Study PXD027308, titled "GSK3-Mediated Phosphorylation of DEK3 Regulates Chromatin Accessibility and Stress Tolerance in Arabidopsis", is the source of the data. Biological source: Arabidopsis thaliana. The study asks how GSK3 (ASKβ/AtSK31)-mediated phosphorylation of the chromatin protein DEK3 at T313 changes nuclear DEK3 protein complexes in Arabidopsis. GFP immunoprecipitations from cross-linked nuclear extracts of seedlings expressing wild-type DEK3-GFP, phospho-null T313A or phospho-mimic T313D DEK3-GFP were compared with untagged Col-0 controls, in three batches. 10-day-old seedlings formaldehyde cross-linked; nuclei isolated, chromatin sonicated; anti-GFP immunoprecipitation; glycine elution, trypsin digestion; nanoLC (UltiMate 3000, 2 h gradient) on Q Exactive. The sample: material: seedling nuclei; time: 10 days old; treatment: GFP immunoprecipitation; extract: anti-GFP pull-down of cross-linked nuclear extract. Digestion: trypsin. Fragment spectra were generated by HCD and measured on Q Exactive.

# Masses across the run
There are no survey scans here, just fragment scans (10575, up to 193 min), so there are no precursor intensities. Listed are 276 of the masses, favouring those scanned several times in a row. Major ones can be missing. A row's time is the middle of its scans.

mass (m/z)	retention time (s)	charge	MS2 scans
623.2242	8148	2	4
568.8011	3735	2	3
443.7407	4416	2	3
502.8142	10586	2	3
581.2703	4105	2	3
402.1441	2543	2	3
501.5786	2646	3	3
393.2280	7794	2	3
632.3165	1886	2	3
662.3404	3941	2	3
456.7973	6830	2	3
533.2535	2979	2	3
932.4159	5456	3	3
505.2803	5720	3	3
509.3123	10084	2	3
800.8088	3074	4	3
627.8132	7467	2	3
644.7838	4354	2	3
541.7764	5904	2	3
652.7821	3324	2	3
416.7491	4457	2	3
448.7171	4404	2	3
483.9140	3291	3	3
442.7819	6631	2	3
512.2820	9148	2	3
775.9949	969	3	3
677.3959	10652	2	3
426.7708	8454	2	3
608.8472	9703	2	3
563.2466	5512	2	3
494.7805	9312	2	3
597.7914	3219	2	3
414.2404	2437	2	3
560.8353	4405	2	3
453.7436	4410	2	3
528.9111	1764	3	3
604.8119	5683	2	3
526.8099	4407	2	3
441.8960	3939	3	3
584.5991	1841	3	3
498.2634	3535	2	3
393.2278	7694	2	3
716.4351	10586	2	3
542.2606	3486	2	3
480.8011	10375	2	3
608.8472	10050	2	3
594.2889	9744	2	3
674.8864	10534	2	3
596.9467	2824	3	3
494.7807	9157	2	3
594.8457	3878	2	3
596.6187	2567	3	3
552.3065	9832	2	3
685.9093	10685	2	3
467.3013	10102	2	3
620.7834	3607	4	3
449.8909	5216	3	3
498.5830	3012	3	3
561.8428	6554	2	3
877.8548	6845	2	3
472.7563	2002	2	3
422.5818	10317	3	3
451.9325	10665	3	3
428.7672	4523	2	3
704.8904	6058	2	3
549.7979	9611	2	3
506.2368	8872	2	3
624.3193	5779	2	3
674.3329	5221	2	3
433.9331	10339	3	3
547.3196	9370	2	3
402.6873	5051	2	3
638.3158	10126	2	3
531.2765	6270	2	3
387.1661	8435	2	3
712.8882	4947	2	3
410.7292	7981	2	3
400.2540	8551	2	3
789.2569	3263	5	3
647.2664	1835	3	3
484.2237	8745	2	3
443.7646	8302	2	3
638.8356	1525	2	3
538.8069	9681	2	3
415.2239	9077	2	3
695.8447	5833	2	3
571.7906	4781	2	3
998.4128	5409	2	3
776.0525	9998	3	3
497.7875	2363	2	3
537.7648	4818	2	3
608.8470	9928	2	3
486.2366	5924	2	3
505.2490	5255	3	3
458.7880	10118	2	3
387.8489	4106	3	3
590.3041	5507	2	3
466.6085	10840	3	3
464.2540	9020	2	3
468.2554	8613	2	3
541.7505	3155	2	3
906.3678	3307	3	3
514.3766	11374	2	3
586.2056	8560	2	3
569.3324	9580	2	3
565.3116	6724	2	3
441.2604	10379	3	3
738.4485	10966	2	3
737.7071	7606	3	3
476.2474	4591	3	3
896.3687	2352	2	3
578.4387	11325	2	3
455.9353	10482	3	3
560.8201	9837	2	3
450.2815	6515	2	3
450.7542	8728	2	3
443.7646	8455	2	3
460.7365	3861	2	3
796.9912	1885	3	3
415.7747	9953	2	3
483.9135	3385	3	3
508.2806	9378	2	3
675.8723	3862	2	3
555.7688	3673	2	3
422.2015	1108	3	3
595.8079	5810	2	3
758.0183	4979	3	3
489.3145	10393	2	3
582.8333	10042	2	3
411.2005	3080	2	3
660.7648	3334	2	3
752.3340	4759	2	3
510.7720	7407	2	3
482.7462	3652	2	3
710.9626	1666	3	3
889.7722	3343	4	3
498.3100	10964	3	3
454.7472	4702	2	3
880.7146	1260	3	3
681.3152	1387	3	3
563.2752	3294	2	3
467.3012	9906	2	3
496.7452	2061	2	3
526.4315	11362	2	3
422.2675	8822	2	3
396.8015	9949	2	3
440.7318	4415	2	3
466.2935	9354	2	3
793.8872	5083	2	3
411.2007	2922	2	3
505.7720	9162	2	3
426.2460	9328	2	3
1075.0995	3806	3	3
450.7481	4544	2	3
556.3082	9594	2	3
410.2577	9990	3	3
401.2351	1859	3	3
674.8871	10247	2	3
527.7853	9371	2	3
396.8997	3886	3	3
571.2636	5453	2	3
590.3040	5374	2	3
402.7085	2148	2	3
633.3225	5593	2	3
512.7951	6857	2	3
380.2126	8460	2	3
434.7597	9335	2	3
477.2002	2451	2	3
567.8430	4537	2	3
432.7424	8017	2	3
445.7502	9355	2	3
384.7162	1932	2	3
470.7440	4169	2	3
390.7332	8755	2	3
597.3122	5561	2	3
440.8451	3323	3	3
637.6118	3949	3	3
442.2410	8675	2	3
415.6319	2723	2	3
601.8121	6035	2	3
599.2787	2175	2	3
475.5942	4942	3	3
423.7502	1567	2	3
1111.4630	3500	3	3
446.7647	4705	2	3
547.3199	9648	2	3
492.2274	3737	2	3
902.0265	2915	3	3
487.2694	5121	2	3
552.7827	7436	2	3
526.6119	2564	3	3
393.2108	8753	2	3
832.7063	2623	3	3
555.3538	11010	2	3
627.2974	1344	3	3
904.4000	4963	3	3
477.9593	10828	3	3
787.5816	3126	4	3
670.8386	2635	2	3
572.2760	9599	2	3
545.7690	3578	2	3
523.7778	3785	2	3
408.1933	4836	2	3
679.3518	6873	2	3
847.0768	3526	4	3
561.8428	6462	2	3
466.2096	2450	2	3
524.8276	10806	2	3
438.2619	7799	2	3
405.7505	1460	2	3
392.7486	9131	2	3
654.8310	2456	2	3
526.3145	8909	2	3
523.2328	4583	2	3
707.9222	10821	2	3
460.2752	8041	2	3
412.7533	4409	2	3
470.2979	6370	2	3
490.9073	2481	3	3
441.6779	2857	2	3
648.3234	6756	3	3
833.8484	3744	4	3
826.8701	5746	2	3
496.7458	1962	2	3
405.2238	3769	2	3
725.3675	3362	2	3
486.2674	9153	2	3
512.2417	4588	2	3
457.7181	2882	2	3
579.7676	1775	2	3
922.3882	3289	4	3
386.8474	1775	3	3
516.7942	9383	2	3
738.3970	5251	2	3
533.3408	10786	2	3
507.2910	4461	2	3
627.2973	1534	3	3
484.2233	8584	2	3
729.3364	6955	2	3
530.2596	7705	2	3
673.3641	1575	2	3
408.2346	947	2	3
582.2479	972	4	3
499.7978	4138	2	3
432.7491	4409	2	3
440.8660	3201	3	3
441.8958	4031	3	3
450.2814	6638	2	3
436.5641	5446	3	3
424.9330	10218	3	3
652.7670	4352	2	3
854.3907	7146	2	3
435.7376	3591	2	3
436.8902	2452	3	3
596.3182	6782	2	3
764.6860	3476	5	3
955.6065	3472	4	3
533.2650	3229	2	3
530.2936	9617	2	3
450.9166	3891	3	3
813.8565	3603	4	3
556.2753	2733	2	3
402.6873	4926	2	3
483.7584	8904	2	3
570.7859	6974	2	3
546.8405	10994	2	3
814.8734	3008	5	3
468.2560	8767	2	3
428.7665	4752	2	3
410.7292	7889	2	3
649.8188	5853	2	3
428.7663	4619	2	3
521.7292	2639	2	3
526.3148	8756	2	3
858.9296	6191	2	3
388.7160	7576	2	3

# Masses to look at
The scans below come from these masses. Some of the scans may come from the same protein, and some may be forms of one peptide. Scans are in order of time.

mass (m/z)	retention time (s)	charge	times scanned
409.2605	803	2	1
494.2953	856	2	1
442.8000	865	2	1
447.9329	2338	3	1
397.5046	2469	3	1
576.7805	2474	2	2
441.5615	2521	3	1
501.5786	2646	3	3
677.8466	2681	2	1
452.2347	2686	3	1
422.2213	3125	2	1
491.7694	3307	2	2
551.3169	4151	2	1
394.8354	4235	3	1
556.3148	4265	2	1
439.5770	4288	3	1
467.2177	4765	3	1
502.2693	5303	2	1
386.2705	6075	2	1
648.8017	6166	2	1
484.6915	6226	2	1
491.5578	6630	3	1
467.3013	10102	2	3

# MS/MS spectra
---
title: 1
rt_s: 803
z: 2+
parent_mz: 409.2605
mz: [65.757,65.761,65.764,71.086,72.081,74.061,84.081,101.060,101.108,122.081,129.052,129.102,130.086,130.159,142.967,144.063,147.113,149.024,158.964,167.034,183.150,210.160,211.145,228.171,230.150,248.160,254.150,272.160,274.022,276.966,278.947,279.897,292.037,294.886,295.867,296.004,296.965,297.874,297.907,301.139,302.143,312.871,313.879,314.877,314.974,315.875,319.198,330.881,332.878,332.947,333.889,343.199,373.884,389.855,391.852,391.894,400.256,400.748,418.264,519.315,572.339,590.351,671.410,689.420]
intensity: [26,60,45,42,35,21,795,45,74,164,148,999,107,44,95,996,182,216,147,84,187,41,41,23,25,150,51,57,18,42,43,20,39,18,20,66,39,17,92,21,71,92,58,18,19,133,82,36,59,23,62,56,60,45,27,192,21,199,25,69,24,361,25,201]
Top candidate: KVATVATK
Conf.: 99%
Protein: Histone H1.1 (At1g06760, P26568)
Labelled peaks: {"72.081": "imm. V", "74.061": "imm. T", "84.081": "imm. K-NH3", "101.108": "a1", "129.102": "y1-H2O", "130.086": "y1-NH3", "147.113": "y1", "210.160": "b2-H2O", "211.145": "b2-NH3", "228.171": "b2", "230.150": "y2-H2O", "248.160": "y2", "254.150": "internal VAT-H2O", "272.160": "internal VAT", "319.198": "y3", "343.199": "internal ATVA", "400.256": "b4", "400.748": "precursor-NH3++", "418.264": "y4", "519.315": "y5", "572.339": "y6-H2O", "590.351": "y6", "671.410": "b7", "689.420": "y7"}

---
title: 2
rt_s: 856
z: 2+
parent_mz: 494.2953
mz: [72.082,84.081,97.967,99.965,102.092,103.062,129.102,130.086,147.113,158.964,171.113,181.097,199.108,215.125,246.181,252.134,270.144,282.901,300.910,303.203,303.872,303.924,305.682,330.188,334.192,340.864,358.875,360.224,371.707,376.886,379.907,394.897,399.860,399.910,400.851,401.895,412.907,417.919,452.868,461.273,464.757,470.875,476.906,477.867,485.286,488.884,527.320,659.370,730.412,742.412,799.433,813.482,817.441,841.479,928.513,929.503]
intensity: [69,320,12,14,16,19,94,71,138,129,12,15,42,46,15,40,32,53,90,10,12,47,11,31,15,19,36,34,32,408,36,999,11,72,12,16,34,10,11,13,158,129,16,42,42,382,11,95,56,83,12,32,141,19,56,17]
Top candidate: K(me3)SAPTTGGVK
Conf.: 90%
Protein: Histone H3.3 (HTR4, P59169) (or a close relative)
Labelled peaks: {"72.082": "imm. V", "84.081": "imm. K-NH3", "129.102": "y1-H2O", "130.086": "y1-NH3", "147.113": "y1", "246.181": "y2", "252.134": "internal APT-H2O", "270.144": "internal APT", "303.203": "y3", "305.682": "b6-H2O++", "330.188": "y7++", "334.192": "b7-H2O++", "360.224": "y4", "371.707": "b8++", "461.273": "y5", "485.286": "precursor-H2O++", "527.320": "b5", "659.370": "y7", "730.412": "y8", "742.412": "b8", "799.433": "y9-H2O", "813.482": "a9", "817.441": "y9", "841.479": "b9"}

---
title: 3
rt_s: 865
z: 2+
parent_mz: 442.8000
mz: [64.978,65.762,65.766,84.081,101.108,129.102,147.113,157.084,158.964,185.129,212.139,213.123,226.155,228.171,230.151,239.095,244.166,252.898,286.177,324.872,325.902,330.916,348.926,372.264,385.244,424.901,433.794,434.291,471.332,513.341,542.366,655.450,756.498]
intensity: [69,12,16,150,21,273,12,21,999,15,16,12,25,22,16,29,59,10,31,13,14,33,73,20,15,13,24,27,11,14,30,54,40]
Top candidate: KTIAVKPK
Conf.: 99%
Protein: Histone H1.1 (At1g06760, P26568)
Labelled peaks: {"84.081": "imm. K-NH3", "101.108": "a1", "129.102": "y1-H2O", "147.113": "y1", "212.139": "b2-H2O", "213.123": "b2-NH3", "226.155": "y2-H2O", "230.151": "b2", "244.166": "y2", "372.264": "y3", "433.794": "precursor-H2O++", "434.291": "precursor-NH3++", "471.332": "y4", "513.341": "b5", "542.366": "y5", "655.450": "y6", "756.498": "y7"}

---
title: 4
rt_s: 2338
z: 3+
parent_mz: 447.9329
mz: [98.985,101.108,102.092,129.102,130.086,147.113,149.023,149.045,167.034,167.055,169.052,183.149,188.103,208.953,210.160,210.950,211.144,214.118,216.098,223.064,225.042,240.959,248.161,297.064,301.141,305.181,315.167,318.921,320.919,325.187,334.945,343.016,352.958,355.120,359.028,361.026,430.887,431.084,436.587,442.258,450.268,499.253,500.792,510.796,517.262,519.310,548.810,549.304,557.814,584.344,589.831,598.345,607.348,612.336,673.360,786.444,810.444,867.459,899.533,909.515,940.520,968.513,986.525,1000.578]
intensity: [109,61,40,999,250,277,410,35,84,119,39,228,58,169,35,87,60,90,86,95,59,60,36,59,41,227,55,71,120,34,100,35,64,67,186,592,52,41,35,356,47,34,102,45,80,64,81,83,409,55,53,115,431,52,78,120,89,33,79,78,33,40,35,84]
Top candidate: KVNTLIRPDGTK
Conf.: 99%
Protein: Large ribosomal subunit protein uL23y (RPL23AB, Q9M3C3) (or a close relative)
Labelled peaks: {"101.108": "a1", "129.102": "y1-H2O", "130.086": "y1-NH3", "147.113": "y1", "188.103": "internal NT-CO", "210.160": "b2-H2O", "211.144": "b2-NH3", "214.118": "internal VN", "216.098": "internal NT", "248.161": "y2", "305.181": "y3", "315.167": "internal VNT", "325.187": "b3-NH3", "442.258": "precursor-NH3+++", "450.268": "y8++", "499.253": "y5-H2O", "500.792": "y9++", "510.796": "b9-NH3++", "517.262": "y5", "519.310": "b9++", "548.810": "y10-H2O++", "549.304": "y10-NH3++", "557.814": "y10++", "589.831": "b11-NH3++", "598.345": "b11++", "607.348": "y11++", "673.360": "y6", "786.444": "y7", "899.533": "y8", "1000.578": "y9"}

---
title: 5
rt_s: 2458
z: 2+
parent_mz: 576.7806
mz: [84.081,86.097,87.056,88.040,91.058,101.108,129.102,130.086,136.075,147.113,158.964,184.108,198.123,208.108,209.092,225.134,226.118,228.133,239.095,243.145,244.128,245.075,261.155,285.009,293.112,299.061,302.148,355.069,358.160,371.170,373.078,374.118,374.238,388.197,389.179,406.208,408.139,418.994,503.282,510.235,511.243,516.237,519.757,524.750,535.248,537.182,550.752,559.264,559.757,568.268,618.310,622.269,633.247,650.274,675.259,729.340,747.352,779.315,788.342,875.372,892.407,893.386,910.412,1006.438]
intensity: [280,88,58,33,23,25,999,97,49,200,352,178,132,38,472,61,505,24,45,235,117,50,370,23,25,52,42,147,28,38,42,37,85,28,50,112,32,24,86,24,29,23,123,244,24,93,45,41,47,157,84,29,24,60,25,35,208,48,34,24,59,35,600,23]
Top candidate: NKYEDEINK
Conf.: 99%
Labelled peaks: {"84.081": "imm. K-NH3", "86.097": "imm. L/I", "87.056": "a1", "88.040": "imm. D", "101.108": "imm. K", "129.102": "y1-H2O", "130.086": "y1-NH3", "136.075": "imm. Y", "147.113": "y1", "225.134": "b2-H2O", "226.118": "b2-NH3", "228.133": "internal IN", "243.145": "b2", "244.128": "y2-NH3", "245.075": "internal ED", "261.155": "y2", "293.112": "internal YE", "358.160": "internal DEI", "374.118": "internal EDE", "374.238": "y3", "388.197": "b3-H2O", "389.179": "b3-NH3", "406.208": "b3", "408.139": "internal YED", "503.282": "y4", "511.243": "y8-NH3++", "519.757": "y8++", "535.248": "b4", "537.182": "internal YEDE", "568.268": "precursor-NH3++", "618.310": "y5", "633.247": "b5-NH3", "650.274": "b5", "729.340": "y6-H2O", "747.352": "y6", "779.315": "b6", "875.372": "b7-NH3", "892.407": "b7", "893.386": "y7-NH3", "910.412": "y7", "1006.438": "b8"}

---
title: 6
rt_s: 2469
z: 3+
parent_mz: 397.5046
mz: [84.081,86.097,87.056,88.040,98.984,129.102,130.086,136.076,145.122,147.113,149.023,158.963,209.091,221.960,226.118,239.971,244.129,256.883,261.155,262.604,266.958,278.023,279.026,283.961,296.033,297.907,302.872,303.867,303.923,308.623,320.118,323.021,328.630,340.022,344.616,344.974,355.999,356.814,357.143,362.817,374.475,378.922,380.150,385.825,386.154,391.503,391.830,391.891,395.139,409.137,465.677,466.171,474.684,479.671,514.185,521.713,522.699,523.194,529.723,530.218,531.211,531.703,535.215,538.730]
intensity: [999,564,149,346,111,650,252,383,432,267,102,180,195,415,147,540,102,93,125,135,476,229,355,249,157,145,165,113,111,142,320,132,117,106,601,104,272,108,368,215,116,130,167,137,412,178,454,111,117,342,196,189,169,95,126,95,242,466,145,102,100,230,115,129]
Compared with scan 5, this peptide measures about 37.95 Da heavier. Shared peaks include scan 5's y1 and y2. Shifted by that mass, divided by the ion's charge: that scan's y8++ to 538.730.
Top candidate: NKYEDEINK with a calcium ion in place of two protons (+37.947 Da) (unlocalised)
Conf.: 90%
Labelled peaks: {"84.081": "imm. K-NH3", "86.097": "imm. L/I", "87.056": "a1", "129.102": "y1-H2O", "130.086": "y1-NH3", "136.076": "imm. Y", "147.113": "y1", "226.118": "b2-NH3", "244.129": "y2-NH3", "261.155": "y2", "320.118": "y5-NH3++", "328.630": "y5++", "344.616": "b5++", "391.503": "precursor-H2O+++", "391.830": "precursor-NH3+++", "409.137": "b6++", "465.677": "b7++", "466.171": "y7-NH3++", "474.684": "y7++", "514.185": "b8-NH3++", "522.699": "b8++", "529.723": "y8-H2O++", "530.218": "y8-NH3++", "538.730": "y8++"}

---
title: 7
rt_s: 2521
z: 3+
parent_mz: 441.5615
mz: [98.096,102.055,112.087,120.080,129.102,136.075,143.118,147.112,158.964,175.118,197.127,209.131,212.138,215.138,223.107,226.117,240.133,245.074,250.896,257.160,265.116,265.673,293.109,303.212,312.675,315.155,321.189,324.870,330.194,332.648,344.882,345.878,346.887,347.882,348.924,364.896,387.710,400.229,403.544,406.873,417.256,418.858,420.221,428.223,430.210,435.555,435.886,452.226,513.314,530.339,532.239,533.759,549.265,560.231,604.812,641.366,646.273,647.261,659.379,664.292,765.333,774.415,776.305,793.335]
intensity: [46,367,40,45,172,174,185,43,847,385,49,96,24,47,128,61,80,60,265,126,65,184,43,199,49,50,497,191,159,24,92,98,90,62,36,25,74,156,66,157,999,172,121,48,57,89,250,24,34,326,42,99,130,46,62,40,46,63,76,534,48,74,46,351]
Top candidate: NK(me)YEDEINKR
Conf.: 90%
Labelled peaks: {"102.055": "imm. E", "112.087": "imm. R-NH3", "120.080": "b2-H2O++", "136.075": "imm. Y", "175.118": "y1", "209.131": "y3++", "240.133": "b2-NH3", "245.074": "internal ED", "257.160": "b2", "265.673": "y4++", "303.212": "y2", "321.189": "y5-H2O++", "330.194": "y5++", "332.648": "b5++", "387.710": "y6++", "400.229": "y3-NH3", "403.544": "y9+++", "417.256": "y3", "420.221": "b3", "435.555": "precursor-H2O+++", "435.886": "precursor-NH3+++", "452.226": "y7++", "513.314": "y4-NH3", "530.339": "y4", "532.239": "b4-NH3", "533.759": "y8++", "549.265": "b4", "604.812": "y9++", "641.366": "y5-H2O", "647.261": "b5-NH3", "659.379": "y5", "664.292": "b5", "765.333": "a6", "774.415": "y6", "776.305": "b6-NH3", "793.335": "b6"}

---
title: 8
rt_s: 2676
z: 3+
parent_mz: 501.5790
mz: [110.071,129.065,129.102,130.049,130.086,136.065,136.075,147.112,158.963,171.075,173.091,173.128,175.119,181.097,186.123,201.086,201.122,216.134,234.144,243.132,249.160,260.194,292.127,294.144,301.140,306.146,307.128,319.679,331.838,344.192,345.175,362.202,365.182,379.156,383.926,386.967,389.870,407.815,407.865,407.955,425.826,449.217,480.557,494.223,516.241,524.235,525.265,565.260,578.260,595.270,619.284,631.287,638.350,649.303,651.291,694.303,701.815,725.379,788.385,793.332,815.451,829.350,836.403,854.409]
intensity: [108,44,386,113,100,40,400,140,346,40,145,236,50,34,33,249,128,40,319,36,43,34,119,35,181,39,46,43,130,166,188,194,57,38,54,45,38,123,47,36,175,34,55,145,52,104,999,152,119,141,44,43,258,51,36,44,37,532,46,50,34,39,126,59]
Top candidate: SK(hex)AEAESLYQSK
Conf.: 90%
Labelled peaks: {"129.102": "y1-H2O", "130.086": "y1-NH3", "136.075": "imm. Y", "147.112": "y1", "173.091": "y3-NH3++", "173.128": "internal SL-CO", "201.086": "internal AE", "201.122": "internal SL", "216.134": "y2-H2O", "234.144": "y2", "292.127": "internal YQ", "319.679": "y5++", "344.192": "y3-H2O", "345.175": "y3-NH3", "362.202": "y3", "525.265": "y4", "578.260": "b4", "631.287": "b5-H2O", "638.350": "y5", "649.303": "b5", "725.379": "y6", "836.403": "y7-H2O"}

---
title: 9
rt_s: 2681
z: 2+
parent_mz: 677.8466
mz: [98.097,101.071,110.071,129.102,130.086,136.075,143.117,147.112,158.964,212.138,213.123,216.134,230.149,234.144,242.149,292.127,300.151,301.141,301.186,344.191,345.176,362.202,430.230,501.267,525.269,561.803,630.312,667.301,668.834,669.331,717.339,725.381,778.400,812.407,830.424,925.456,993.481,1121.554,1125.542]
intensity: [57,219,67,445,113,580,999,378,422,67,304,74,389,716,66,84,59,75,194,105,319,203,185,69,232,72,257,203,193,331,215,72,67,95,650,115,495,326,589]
Against scan 8, this peptide measures about 148.04 Da lighter. Recurring here: that scan's y1, y2, y3, y4 and y6. Shifted by that mass: that scan's b4 to 430.230, b5 to 501.267.
Top candidate: SK(me)AEAESLYQSK
Conf.: 90%
Labelled peaks: {"101.071": "imm. Q", "129.102": "y1-H2O", "130.086": "y1-NH3", "136.075": "imm. Y", "147.112": "y1", "212.138": "b2-H2O", "213.123": "b2-NH3", "216.134": "y2-H2O", "230.149": "b2", "234.144": "y2", "292.127": "internal YQ", "301.186": "b3", "344.191": "y3-H2O", "345.176": "y3-NH3", "362.202": "y3", "430.230": "b4", "501.267": "b5", "525.269": "y4", "630.312": "b6", "668.834": "precursor-H2O++", "669.331": "precursor-NH3++", "717.339": "b7", "725.381": "y6", "812.407": "b8-H2O", "830.424": "b8", "925.456": "y8", "993.481": "b9", "1121.554": "b10", "1125.542": "y10"}

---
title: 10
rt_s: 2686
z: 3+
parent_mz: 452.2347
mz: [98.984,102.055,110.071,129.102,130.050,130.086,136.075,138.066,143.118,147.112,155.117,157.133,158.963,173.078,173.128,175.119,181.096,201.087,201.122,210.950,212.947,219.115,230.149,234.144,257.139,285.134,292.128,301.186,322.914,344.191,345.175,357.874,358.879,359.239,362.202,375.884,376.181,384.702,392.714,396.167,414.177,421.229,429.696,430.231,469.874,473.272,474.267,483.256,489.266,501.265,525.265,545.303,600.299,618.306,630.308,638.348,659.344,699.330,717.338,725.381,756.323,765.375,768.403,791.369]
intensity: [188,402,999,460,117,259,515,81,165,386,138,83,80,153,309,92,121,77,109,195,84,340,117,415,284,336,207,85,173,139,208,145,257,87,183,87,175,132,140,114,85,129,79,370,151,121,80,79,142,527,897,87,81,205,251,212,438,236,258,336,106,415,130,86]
Same neutral mass as scan 9, in a different charge state and at about the same time. Recurring here: scan 9's b5, b6, b7, y1, y2, y3, y4 and y6.
Top candidate: SK(me)AEAESLYQSK
Conf.: 85%
Labelled peaks: {"102.055": "imm. E", "129.102": "y1-H2O", "130.086": "y1-NH3", "136.075": "imm. Y", "147.112": "y1", "230.149": "b2", "234.144": "y2", "301.186": "b3", "344.191": "y3-H2O", "345.175": "y3-NH3", "362.202": "y3", "430.231": "b4", "473.272": "a5", "483.256": "b5-H2O", "501.265": "b5", "525.265": "y4", "630.308": "b6", "638.348": "y5", "699.330": "b7-H2O", "717.338": "b7", "725.381": "y6"}

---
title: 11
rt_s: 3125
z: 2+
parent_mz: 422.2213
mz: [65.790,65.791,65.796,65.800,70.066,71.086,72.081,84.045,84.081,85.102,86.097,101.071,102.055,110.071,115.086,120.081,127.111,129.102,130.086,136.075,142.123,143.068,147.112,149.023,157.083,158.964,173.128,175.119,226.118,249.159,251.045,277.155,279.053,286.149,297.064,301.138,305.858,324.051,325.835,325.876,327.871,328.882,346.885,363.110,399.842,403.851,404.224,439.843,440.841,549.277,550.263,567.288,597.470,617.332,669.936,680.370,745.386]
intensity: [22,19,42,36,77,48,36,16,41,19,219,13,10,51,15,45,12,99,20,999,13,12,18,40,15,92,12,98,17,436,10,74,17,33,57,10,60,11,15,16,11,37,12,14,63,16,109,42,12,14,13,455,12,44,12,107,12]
Top candidate: YLYATGR
Conf.: 90%
Protein: TFIIS N-terminal domain-containing protein (AXX17_At2g40130, A0A178W1S0)
Labelled peaks: {"86.097": "imm. L/I", "136.075": "imm. Y", "175.119": "y1", "249.159": "a2", "277.155": "b2", "404.224": "y4", "549.277": "y5-H2O", "550.263": "y5-NH3", "567.288": "y5", "680.370": "y6"}

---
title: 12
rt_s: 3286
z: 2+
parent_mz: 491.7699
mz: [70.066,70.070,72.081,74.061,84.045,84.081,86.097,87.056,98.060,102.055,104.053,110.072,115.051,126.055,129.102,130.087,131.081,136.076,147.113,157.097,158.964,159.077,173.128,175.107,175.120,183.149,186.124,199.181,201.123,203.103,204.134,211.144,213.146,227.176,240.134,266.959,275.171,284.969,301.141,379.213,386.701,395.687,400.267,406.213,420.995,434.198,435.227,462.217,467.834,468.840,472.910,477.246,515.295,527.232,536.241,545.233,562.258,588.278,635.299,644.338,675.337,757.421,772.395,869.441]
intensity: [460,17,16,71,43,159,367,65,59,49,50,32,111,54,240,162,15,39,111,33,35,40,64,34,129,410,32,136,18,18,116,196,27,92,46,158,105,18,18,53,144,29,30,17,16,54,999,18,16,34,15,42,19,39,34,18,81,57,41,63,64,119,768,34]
Top candidate: LPPIQSGDR
Conf.: 99%
Protein: Small ribosomal subunit protein bS18c (rps18, P56807)
Labelled peaks: {"70.066": "imm. P", "84.045": "imm. Q-NH3", "86.097": "imm. L/I", "175.120": "y1", "183.149": "a2", "211.144": "b2", "386.701": "y7++", "434.198": "y4", "435.227": "y8++", "545.233": "y5-NH3", "562.258": "y5", "675.337": "y6", "772.395": "y7", "869.441": "y8"}

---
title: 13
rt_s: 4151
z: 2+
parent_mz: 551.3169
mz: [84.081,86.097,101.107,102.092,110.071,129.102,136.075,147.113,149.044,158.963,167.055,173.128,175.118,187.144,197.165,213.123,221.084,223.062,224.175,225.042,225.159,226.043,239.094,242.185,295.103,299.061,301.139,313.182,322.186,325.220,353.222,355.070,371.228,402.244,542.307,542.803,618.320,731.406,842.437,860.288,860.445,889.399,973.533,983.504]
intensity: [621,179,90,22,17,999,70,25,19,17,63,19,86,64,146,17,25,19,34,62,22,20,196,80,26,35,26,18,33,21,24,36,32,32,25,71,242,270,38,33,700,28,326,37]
Top candidate: KLELSDIAGR
Conf.: 95%
Protein: Pumilio homolog 5 (APUM5, Q9LJX4)
Labelled peaks: {"84.081": "imm. K-NH3", "86.097": "imm. L/I", "101.107": "a1", "175.118": "y1", "224.175": "b2-H2O", "225.159": "b2-NH3", "242.185": "b2", "353.222": "b3-H2O", "371.228": "b3", "542.307": "precursor-H2O++", "542.803": "precursor-NH3++", "618.320": "y6", "731.406": "y7", "842.437": "y8-H2O", "860.445": "y8", "973.533": "y9"}

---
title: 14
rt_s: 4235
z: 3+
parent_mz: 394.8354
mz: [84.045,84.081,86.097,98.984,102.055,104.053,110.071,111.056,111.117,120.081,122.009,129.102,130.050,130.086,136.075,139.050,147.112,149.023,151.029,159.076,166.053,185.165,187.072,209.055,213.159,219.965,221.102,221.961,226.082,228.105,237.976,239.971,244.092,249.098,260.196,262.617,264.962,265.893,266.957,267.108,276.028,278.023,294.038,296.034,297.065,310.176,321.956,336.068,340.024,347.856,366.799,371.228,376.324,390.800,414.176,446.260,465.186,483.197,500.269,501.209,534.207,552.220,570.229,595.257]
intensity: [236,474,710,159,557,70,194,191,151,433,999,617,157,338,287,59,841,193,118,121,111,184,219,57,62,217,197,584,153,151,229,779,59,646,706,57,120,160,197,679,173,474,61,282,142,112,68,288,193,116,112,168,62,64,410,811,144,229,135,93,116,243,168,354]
Top candidate: EHFSSC[+45.9877]GEIK
Conf.: 90%
Protein: Nucleolin 1 (NUCL1, Q9FVQ1)
Labelled peaks: {"84.045": "imm. E-H2O", "84.081": "imm. K-NH3", "86.097": "imm. L/I", "102.055": "a1", "110.071": "imm. H", "120.081": "imm. F", "129.102": "y1-H2O", "130.086": "y1-NH3", "147.112": "y1", "159.076": "internal GE-CO", "187.072": "internal GE", "249.098": "b2-H2O", "260.196": "y2", "267.108": "b2", "336.068": "internal C[+45.9877]GE", "371.228": "y3-H2O", "414.176": "b3", "446.260": "y4", "483.197": "b4-H2O", "501.209": "b4", "570.229": "b5-H2O", "595.257": "y5"}

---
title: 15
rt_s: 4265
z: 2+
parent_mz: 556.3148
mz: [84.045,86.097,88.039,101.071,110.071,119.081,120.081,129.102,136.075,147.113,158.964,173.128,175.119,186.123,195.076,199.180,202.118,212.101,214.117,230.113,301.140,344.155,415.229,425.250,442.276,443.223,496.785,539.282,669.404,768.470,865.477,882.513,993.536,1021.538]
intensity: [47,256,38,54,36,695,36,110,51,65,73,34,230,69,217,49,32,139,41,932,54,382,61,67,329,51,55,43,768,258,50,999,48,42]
Top candidate: TQNVINPGIR
Conf.: 99%
Protein: PWWP domain-containing protein 2 (PDP2, Q9SF36)
Labelled peaks: {"84.045": "imm. Q-NH3", "86.097": "imm. L/I", "101.071": "imm. Q", "175.119": "y1", "186.123": "internal NV-CO", "202.118": "a2", "212.101": "b2-H2O", "214.117": "internal NV", "230.113": "b2", "344.155": "b3", "415.229": "a4", "425.250": "y4-NH3", "442.276": "y4", "443.223": "b4", "539.282": "b5-NH3", "669.404": "y6", "768.470": "y7", "882.513": "y8", "993.536": "y9-NH3"}

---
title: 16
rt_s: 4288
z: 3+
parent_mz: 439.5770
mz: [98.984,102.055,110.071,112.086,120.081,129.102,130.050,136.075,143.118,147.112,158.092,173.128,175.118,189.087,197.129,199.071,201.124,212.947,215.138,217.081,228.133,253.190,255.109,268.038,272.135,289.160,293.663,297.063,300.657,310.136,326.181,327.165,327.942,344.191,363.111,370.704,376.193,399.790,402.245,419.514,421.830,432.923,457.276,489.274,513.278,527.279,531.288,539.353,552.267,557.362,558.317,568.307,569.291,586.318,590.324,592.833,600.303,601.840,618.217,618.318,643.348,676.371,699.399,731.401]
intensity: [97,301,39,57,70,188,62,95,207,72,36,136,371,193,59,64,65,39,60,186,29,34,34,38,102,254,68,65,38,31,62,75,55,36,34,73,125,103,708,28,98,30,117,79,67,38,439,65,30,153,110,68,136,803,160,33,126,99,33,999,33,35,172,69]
Top candidate: NSK(me)IEISELNR
Conf.: 90%
Labelled peaks: {"102.055": "imm. E", "112.086": "imm. R-NH3", "158.092": "y1-NH3", "173.128": "internal IS-CO", "175.118": "y1", "189.087": "internal SE-CO", "199.071": "internal SE-H2O", "201.124": "internal IS", "217.081": "internal SE", "228.133": "internal LN", "272.135": "y2-NH3", "289.160": "y2", "293.663": "b5++", "300.657": "y5-H2O++", "326.181": "b3-H2O", "327.165": "b3-NH3", "344.191": "b3", "402.245": "y3", "457.276": "b4", "513.278": "y4-H2O", "531.288": "y4", "558.317": "y9++", "568.307": "b5-H2O", "569.291": "b5-NH3", "586.318": "b5", "592.833": "y10-H2O++", "600.303": "y5-H2O", "601.840": "y10++", "618.318": "y5", "699.399": "b6", "731.401": "y6"}

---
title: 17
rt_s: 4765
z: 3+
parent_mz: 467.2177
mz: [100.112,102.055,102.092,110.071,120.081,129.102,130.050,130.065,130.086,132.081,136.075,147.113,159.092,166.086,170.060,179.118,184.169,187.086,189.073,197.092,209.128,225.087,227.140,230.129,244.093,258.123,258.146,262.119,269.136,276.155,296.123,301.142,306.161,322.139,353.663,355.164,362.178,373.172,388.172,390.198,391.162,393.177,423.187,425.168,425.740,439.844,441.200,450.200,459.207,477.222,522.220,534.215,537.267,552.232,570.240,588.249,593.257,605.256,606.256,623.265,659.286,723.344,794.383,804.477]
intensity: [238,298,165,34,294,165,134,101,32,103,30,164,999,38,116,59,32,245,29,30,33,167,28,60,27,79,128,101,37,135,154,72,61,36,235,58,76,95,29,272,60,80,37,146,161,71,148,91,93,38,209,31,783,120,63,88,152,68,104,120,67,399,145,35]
Top candidate: K(hex)DAEAWFNEK
Conf.: 90%
Labelled peaks: {"102.055": "imm. E", "120.081": "imm. F", "129.102": "y1-H2O", "130.086": "y1-NH3", "147.113": "y1", "159.092": "imm. W", "230.129": "internal AW-CO", "244.093": "internal NE", "258.123": "internal AW", "258.146": "y2-H2O", "262.119": "internal FN", "269.136": "y4++", "276.155": "y2", "353.663": "y5-NH3++", "362.178": "y5++", "373.172": "y3-NH3", "388.172": "b2-H2O", "390.198": "y3", "391.162": "internal FNE", "423.187": "b6-H2O++", "459.207": "b3-H2O", "477.222": "b3", "537.267": "y4", "588.249": "b4-H2O", "606.256": "b4", "659.286": "b5-H2O", "723.344": "y5", "794.383": "y6"}

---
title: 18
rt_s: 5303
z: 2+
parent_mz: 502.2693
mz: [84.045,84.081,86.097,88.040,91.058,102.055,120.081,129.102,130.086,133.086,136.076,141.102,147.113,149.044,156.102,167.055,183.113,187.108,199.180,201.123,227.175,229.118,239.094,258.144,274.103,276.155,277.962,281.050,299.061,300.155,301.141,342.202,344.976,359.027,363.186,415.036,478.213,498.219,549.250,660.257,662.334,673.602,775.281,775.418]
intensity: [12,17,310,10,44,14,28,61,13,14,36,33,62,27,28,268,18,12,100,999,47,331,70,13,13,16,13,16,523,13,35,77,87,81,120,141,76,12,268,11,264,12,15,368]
Top candidate: DILLADSEK
Conf.: 99%
Protein: DEK domain-containing chromatin-associated protein 1 (DEK1, Q9SMM8)
Labelled peaks: {"84.045": "imm. E-H2O", "84.081": "imm. K-NH3", "86.097": "imm. L/I", "88.040": "a1", "102.055": "imm. E", "129.102": "y1-H2O", "130.086": "y1-NH3", "147.113": "y1", "199.180": "internal IL-CO", "201.123": "a2", "227.175": "internal IL", "229.118": "b2", "258.144": "y2-H2O", "274.103": "internal ADS", "276.155": "y2", "300.155": "internal LAD", "342.202": "b3", "363.186": "y3", "478.213": "y4", "549.250": "y5", "662.334": "y6", "775.418": "y7"}

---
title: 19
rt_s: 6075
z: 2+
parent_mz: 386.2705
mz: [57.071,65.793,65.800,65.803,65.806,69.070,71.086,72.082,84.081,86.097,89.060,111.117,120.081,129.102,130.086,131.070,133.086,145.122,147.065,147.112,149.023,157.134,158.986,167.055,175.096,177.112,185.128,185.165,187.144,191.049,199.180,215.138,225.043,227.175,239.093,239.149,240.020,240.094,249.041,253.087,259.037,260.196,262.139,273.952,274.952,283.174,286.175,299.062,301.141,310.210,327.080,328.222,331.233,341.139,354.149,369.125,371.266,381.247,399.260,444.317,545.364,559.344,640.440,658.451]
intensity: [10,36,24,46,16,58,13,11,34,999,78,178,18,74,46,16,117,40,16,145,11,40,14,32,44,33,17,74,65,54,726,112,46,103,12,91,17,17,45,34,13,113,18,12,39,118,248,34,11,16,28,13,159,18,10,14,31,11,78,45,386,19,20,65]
Top candidate: LITIAIK
Conf.: 50%
Alternative assignments: ILTIALK (confidence 50%)
Leucine and isoleucine cannot be told apart here.
Protein: Small ribosomal subunit protein bS18c (rps18, P56807) (or a close relative)
Labelled peaks, taking the likeliest candidate: {"84.081": "imm. K-NH3", "86.097": "imm. L/I", "129.102": "y1-H2O", "130.086": "y1-NH3", "147.112": "y1", "157.134": "internal IA-CO", "185.128": "internal IA", "187.144": "internal IT-CO", "199.180": "a2", "215.138": "internal IT", "227.175": "b2", "260.196": "y2", "286.175": "internal TIA", "310.210": "b3-H2O", "328.222": "b3", "331.233": "y3", "399.260": "internal ITIA", "444.317": "y4", "545.364": "y5", "640.440": "y6-H2O", "658.451": "y6"}

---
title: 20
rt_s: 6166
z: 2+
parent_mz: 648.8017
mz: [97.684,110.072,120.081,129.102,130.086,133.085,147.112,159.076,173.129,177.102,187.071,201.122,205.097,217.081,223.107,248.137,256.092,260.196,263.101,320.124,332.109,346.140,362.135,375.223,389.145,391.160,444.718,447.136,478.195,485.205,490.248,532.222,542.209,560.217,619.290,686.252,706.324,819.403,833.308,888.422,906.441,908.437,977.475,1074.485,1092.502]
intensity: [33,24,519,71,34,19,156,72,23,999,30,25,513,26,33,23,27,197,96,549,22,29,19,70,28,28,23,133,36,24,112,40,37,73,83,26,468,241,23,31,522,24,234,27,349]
Top candidate: GFDASLSEDDIK
Conf.: 99%
Protein: Nucleolin 1 (NUCL1, Q9FVQ1)
Labelled peaks: {"120.081": "imm. F", "129.102": "y1-H2O", "130.086": "y1-NH3", "147.112": "y1", "159.076": "internal AS", "173.129": "internal SL-CO", "177.102": "a2", "187.071": "internal DA", "201.122": "internal SL", "205.097": "b2", "217.081": "internal SE", "260.196": "y2", "263.101": "internal FD", "320.124": "b3", "332.109": "internal SED", "375.223": "y3", "391.160": "b4", "444.718": "y8-H2O++", "447.136": "internal SEDD", "478.195": "b5", "490.248": "y4", "619.290": "y5", "706.324": "y6", "819.403": "y7", "888.422": "y8-H2O", "906.441": "y8", "977.475": "y9", "1074.485": "y10-H2O", "1092.502": "y10"}

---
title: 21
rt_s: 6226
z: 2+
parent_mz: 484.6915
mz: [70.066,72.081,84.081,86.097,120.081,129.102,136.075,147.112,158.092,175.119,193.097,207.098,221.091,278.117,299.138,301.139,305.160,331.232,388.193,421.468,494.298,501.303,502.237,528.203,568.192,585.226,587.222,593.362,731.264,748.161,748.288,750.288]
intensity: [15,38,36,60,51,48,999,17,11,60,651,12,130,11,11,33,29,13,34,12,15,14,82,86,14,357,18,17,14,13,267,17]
Top candidate: GYYGGC[+45.9877]FR
Conf.: 90%
Protein: Glycine-rich protein (At2g05540, A0A178VXA9)
Labelled peaks: {"120.081": "imm. F", "136.075": "imm. Y", "158.092": "y1-NH3", "175.119": "y1", "193.097": "a2", "221.091": "b2", "305.160": "y2-NH3", "528.203": "y4", "585.226": "y5", "731.264": "y6-NH3", "748.288": "y6"}

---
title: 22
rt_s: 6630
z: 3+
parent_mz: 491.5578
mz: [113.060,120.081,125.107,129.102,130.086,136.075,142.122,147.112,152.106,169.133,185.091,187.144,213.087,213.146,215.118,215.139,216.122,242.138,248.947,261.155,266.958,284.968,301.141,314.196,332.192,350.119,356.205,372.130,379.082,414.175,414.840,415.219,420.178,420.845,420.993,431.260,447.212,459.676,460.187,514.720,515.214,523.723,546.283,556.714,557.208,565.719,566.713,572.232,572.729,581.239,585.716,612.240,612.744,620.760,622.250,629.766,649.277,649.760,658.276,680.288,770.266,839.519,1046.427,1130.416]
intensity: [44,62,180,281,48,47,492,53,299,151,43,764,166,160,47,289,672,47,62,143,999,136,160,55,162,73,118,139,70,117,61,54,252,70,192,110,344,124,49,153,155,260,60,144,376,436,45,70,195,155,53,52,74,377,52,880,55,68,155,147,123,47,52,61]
Top candidate: LTPDYDALDVANK plus a calcium ion in place of two protons (+37.947 Da), site not determined
Conf.: 90%
Protein: Large ribosomal subunit protein uL23y (RPL23AB, Q9M3C3) (or a close relative)
Labelled peaks: {"129.102": "y1-H2O", "130.086": "y1-NH3", "136.075": "imm. Y", "147.112": "y1", "187.144": "a2", "215.139": "b2", "261.155": "y2", "332.192": "y3", "420.178": "y11+++", "431.260": "y4", "514.720": "y9-H2O++", "515.214": "y9-NH3++", "523.723": "y9++", "546.283": "y5", "572.232": "y10-H2O++", "572.729": "y10-NH3++", "581.239": "y10++", "620.760": "y11-H2O++", "629.766": "y11++", "680.288": "y12++"}

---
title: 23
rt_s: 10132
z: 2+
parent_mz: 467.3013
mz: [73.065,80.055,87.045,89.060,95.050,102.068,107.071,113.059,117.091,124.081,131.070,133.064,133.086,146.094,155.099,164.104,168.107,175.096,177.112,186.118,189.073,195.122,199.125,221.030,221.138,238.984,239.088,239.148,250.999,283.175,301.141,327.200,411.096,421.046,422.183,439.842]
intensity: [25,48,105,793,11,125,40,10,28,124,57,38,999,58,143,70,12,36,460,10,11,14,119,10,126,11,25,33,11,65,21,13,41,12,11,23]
Top candidate: unknown

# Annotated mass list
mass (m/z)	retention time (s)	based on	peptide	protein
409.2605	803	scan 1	KVATVATK	At1g06760
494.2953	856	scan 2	K(me3)SAPTTGGVK	HTR4 (or a close relative)
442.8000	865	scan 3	KTIAVKPK	At1g06760
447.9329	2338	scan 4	KVNTLIRPDGTK	RPL23AB (or a close relative)
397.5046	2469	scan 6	NKYEDEINK with a calcium ion in place of two protons (+37.947 Da) (unlocalised)	-
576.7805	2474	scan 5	NKYEDEINK	-
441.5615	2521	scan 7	NK(me)YEDEINKR	-
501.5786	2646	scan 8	SK(hex)AEAESLYQSK	-
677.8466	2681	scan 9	SK(me)AEAESLYQSK	-
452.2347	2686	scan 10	SK(me)AEAESLYQSK	-
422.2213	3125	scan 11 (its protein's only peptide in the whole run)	YLYATGR	TFIIS N-terminal domain-containing protein (A0A178W1S0) (rests on one peptide)
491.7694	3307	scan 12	LPPIQSGDR	rps18
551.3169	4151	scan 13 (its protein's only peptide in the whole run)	KLELSDIAGR	APUM5 (rests on one peptide)
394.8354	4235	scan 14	EHFSSC[+45.9877]GEIK	NUCL1
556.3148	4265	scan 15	TQNVINPGIR	PDP2
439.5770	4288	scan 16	NSK(me)IEISELNR	-
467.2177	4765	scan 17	K(hex)DAEAWFNEK	-
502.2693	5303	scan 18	DILLADSEK	DEK1
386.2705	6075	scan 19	LITIAIK (I or L uncertain)	rps18 (or a close relative)
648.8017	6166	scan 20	GFDASLSEDDIK	NUCL1
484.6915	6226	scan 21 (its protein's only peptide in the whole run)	GYYGGC[+45.9877]FR	Glycine-rich protein (A0A178VXA9) (rests on one peptide)
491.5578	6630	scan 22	LTPDYDALDVANK and a calcium ion in place of two protons (+37.947 Da), position not fixed by the fragments	RPL23AB (or a close relative)
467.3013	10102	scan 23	probably a PEG-type polymer or detergent, one of a series with steps of C2H4O	-

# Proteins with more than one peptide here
- Scans 1 and 3: 2 peptides of Histone H1.1 (At1g06760, P26568). These scans cover residues 172-179 and 240-247 of its 274 residues.
- Scans 4 and 22: 2 peptides of Large ribosomal subunit protein uL23y (RPL23AB, Q9M3C3). These scans cover residues 121-132 and 138-150 of its 154 residues. Each could also come from a close relative.
- Scans 12 and 19: 2 peptides of Small ribosomal subunit protein bS18c (rps18, P56807). These scans cover residues 19-27 and 61-67 of its 101 residues. 1 of the peptides could also come from a close relative.
- Scans 14 and 20: 2 peptides of Nucleolin 1 (NUCL1, Q9FVQ1). These scans cover residues 407-418 and 423-432 of its 557 residues.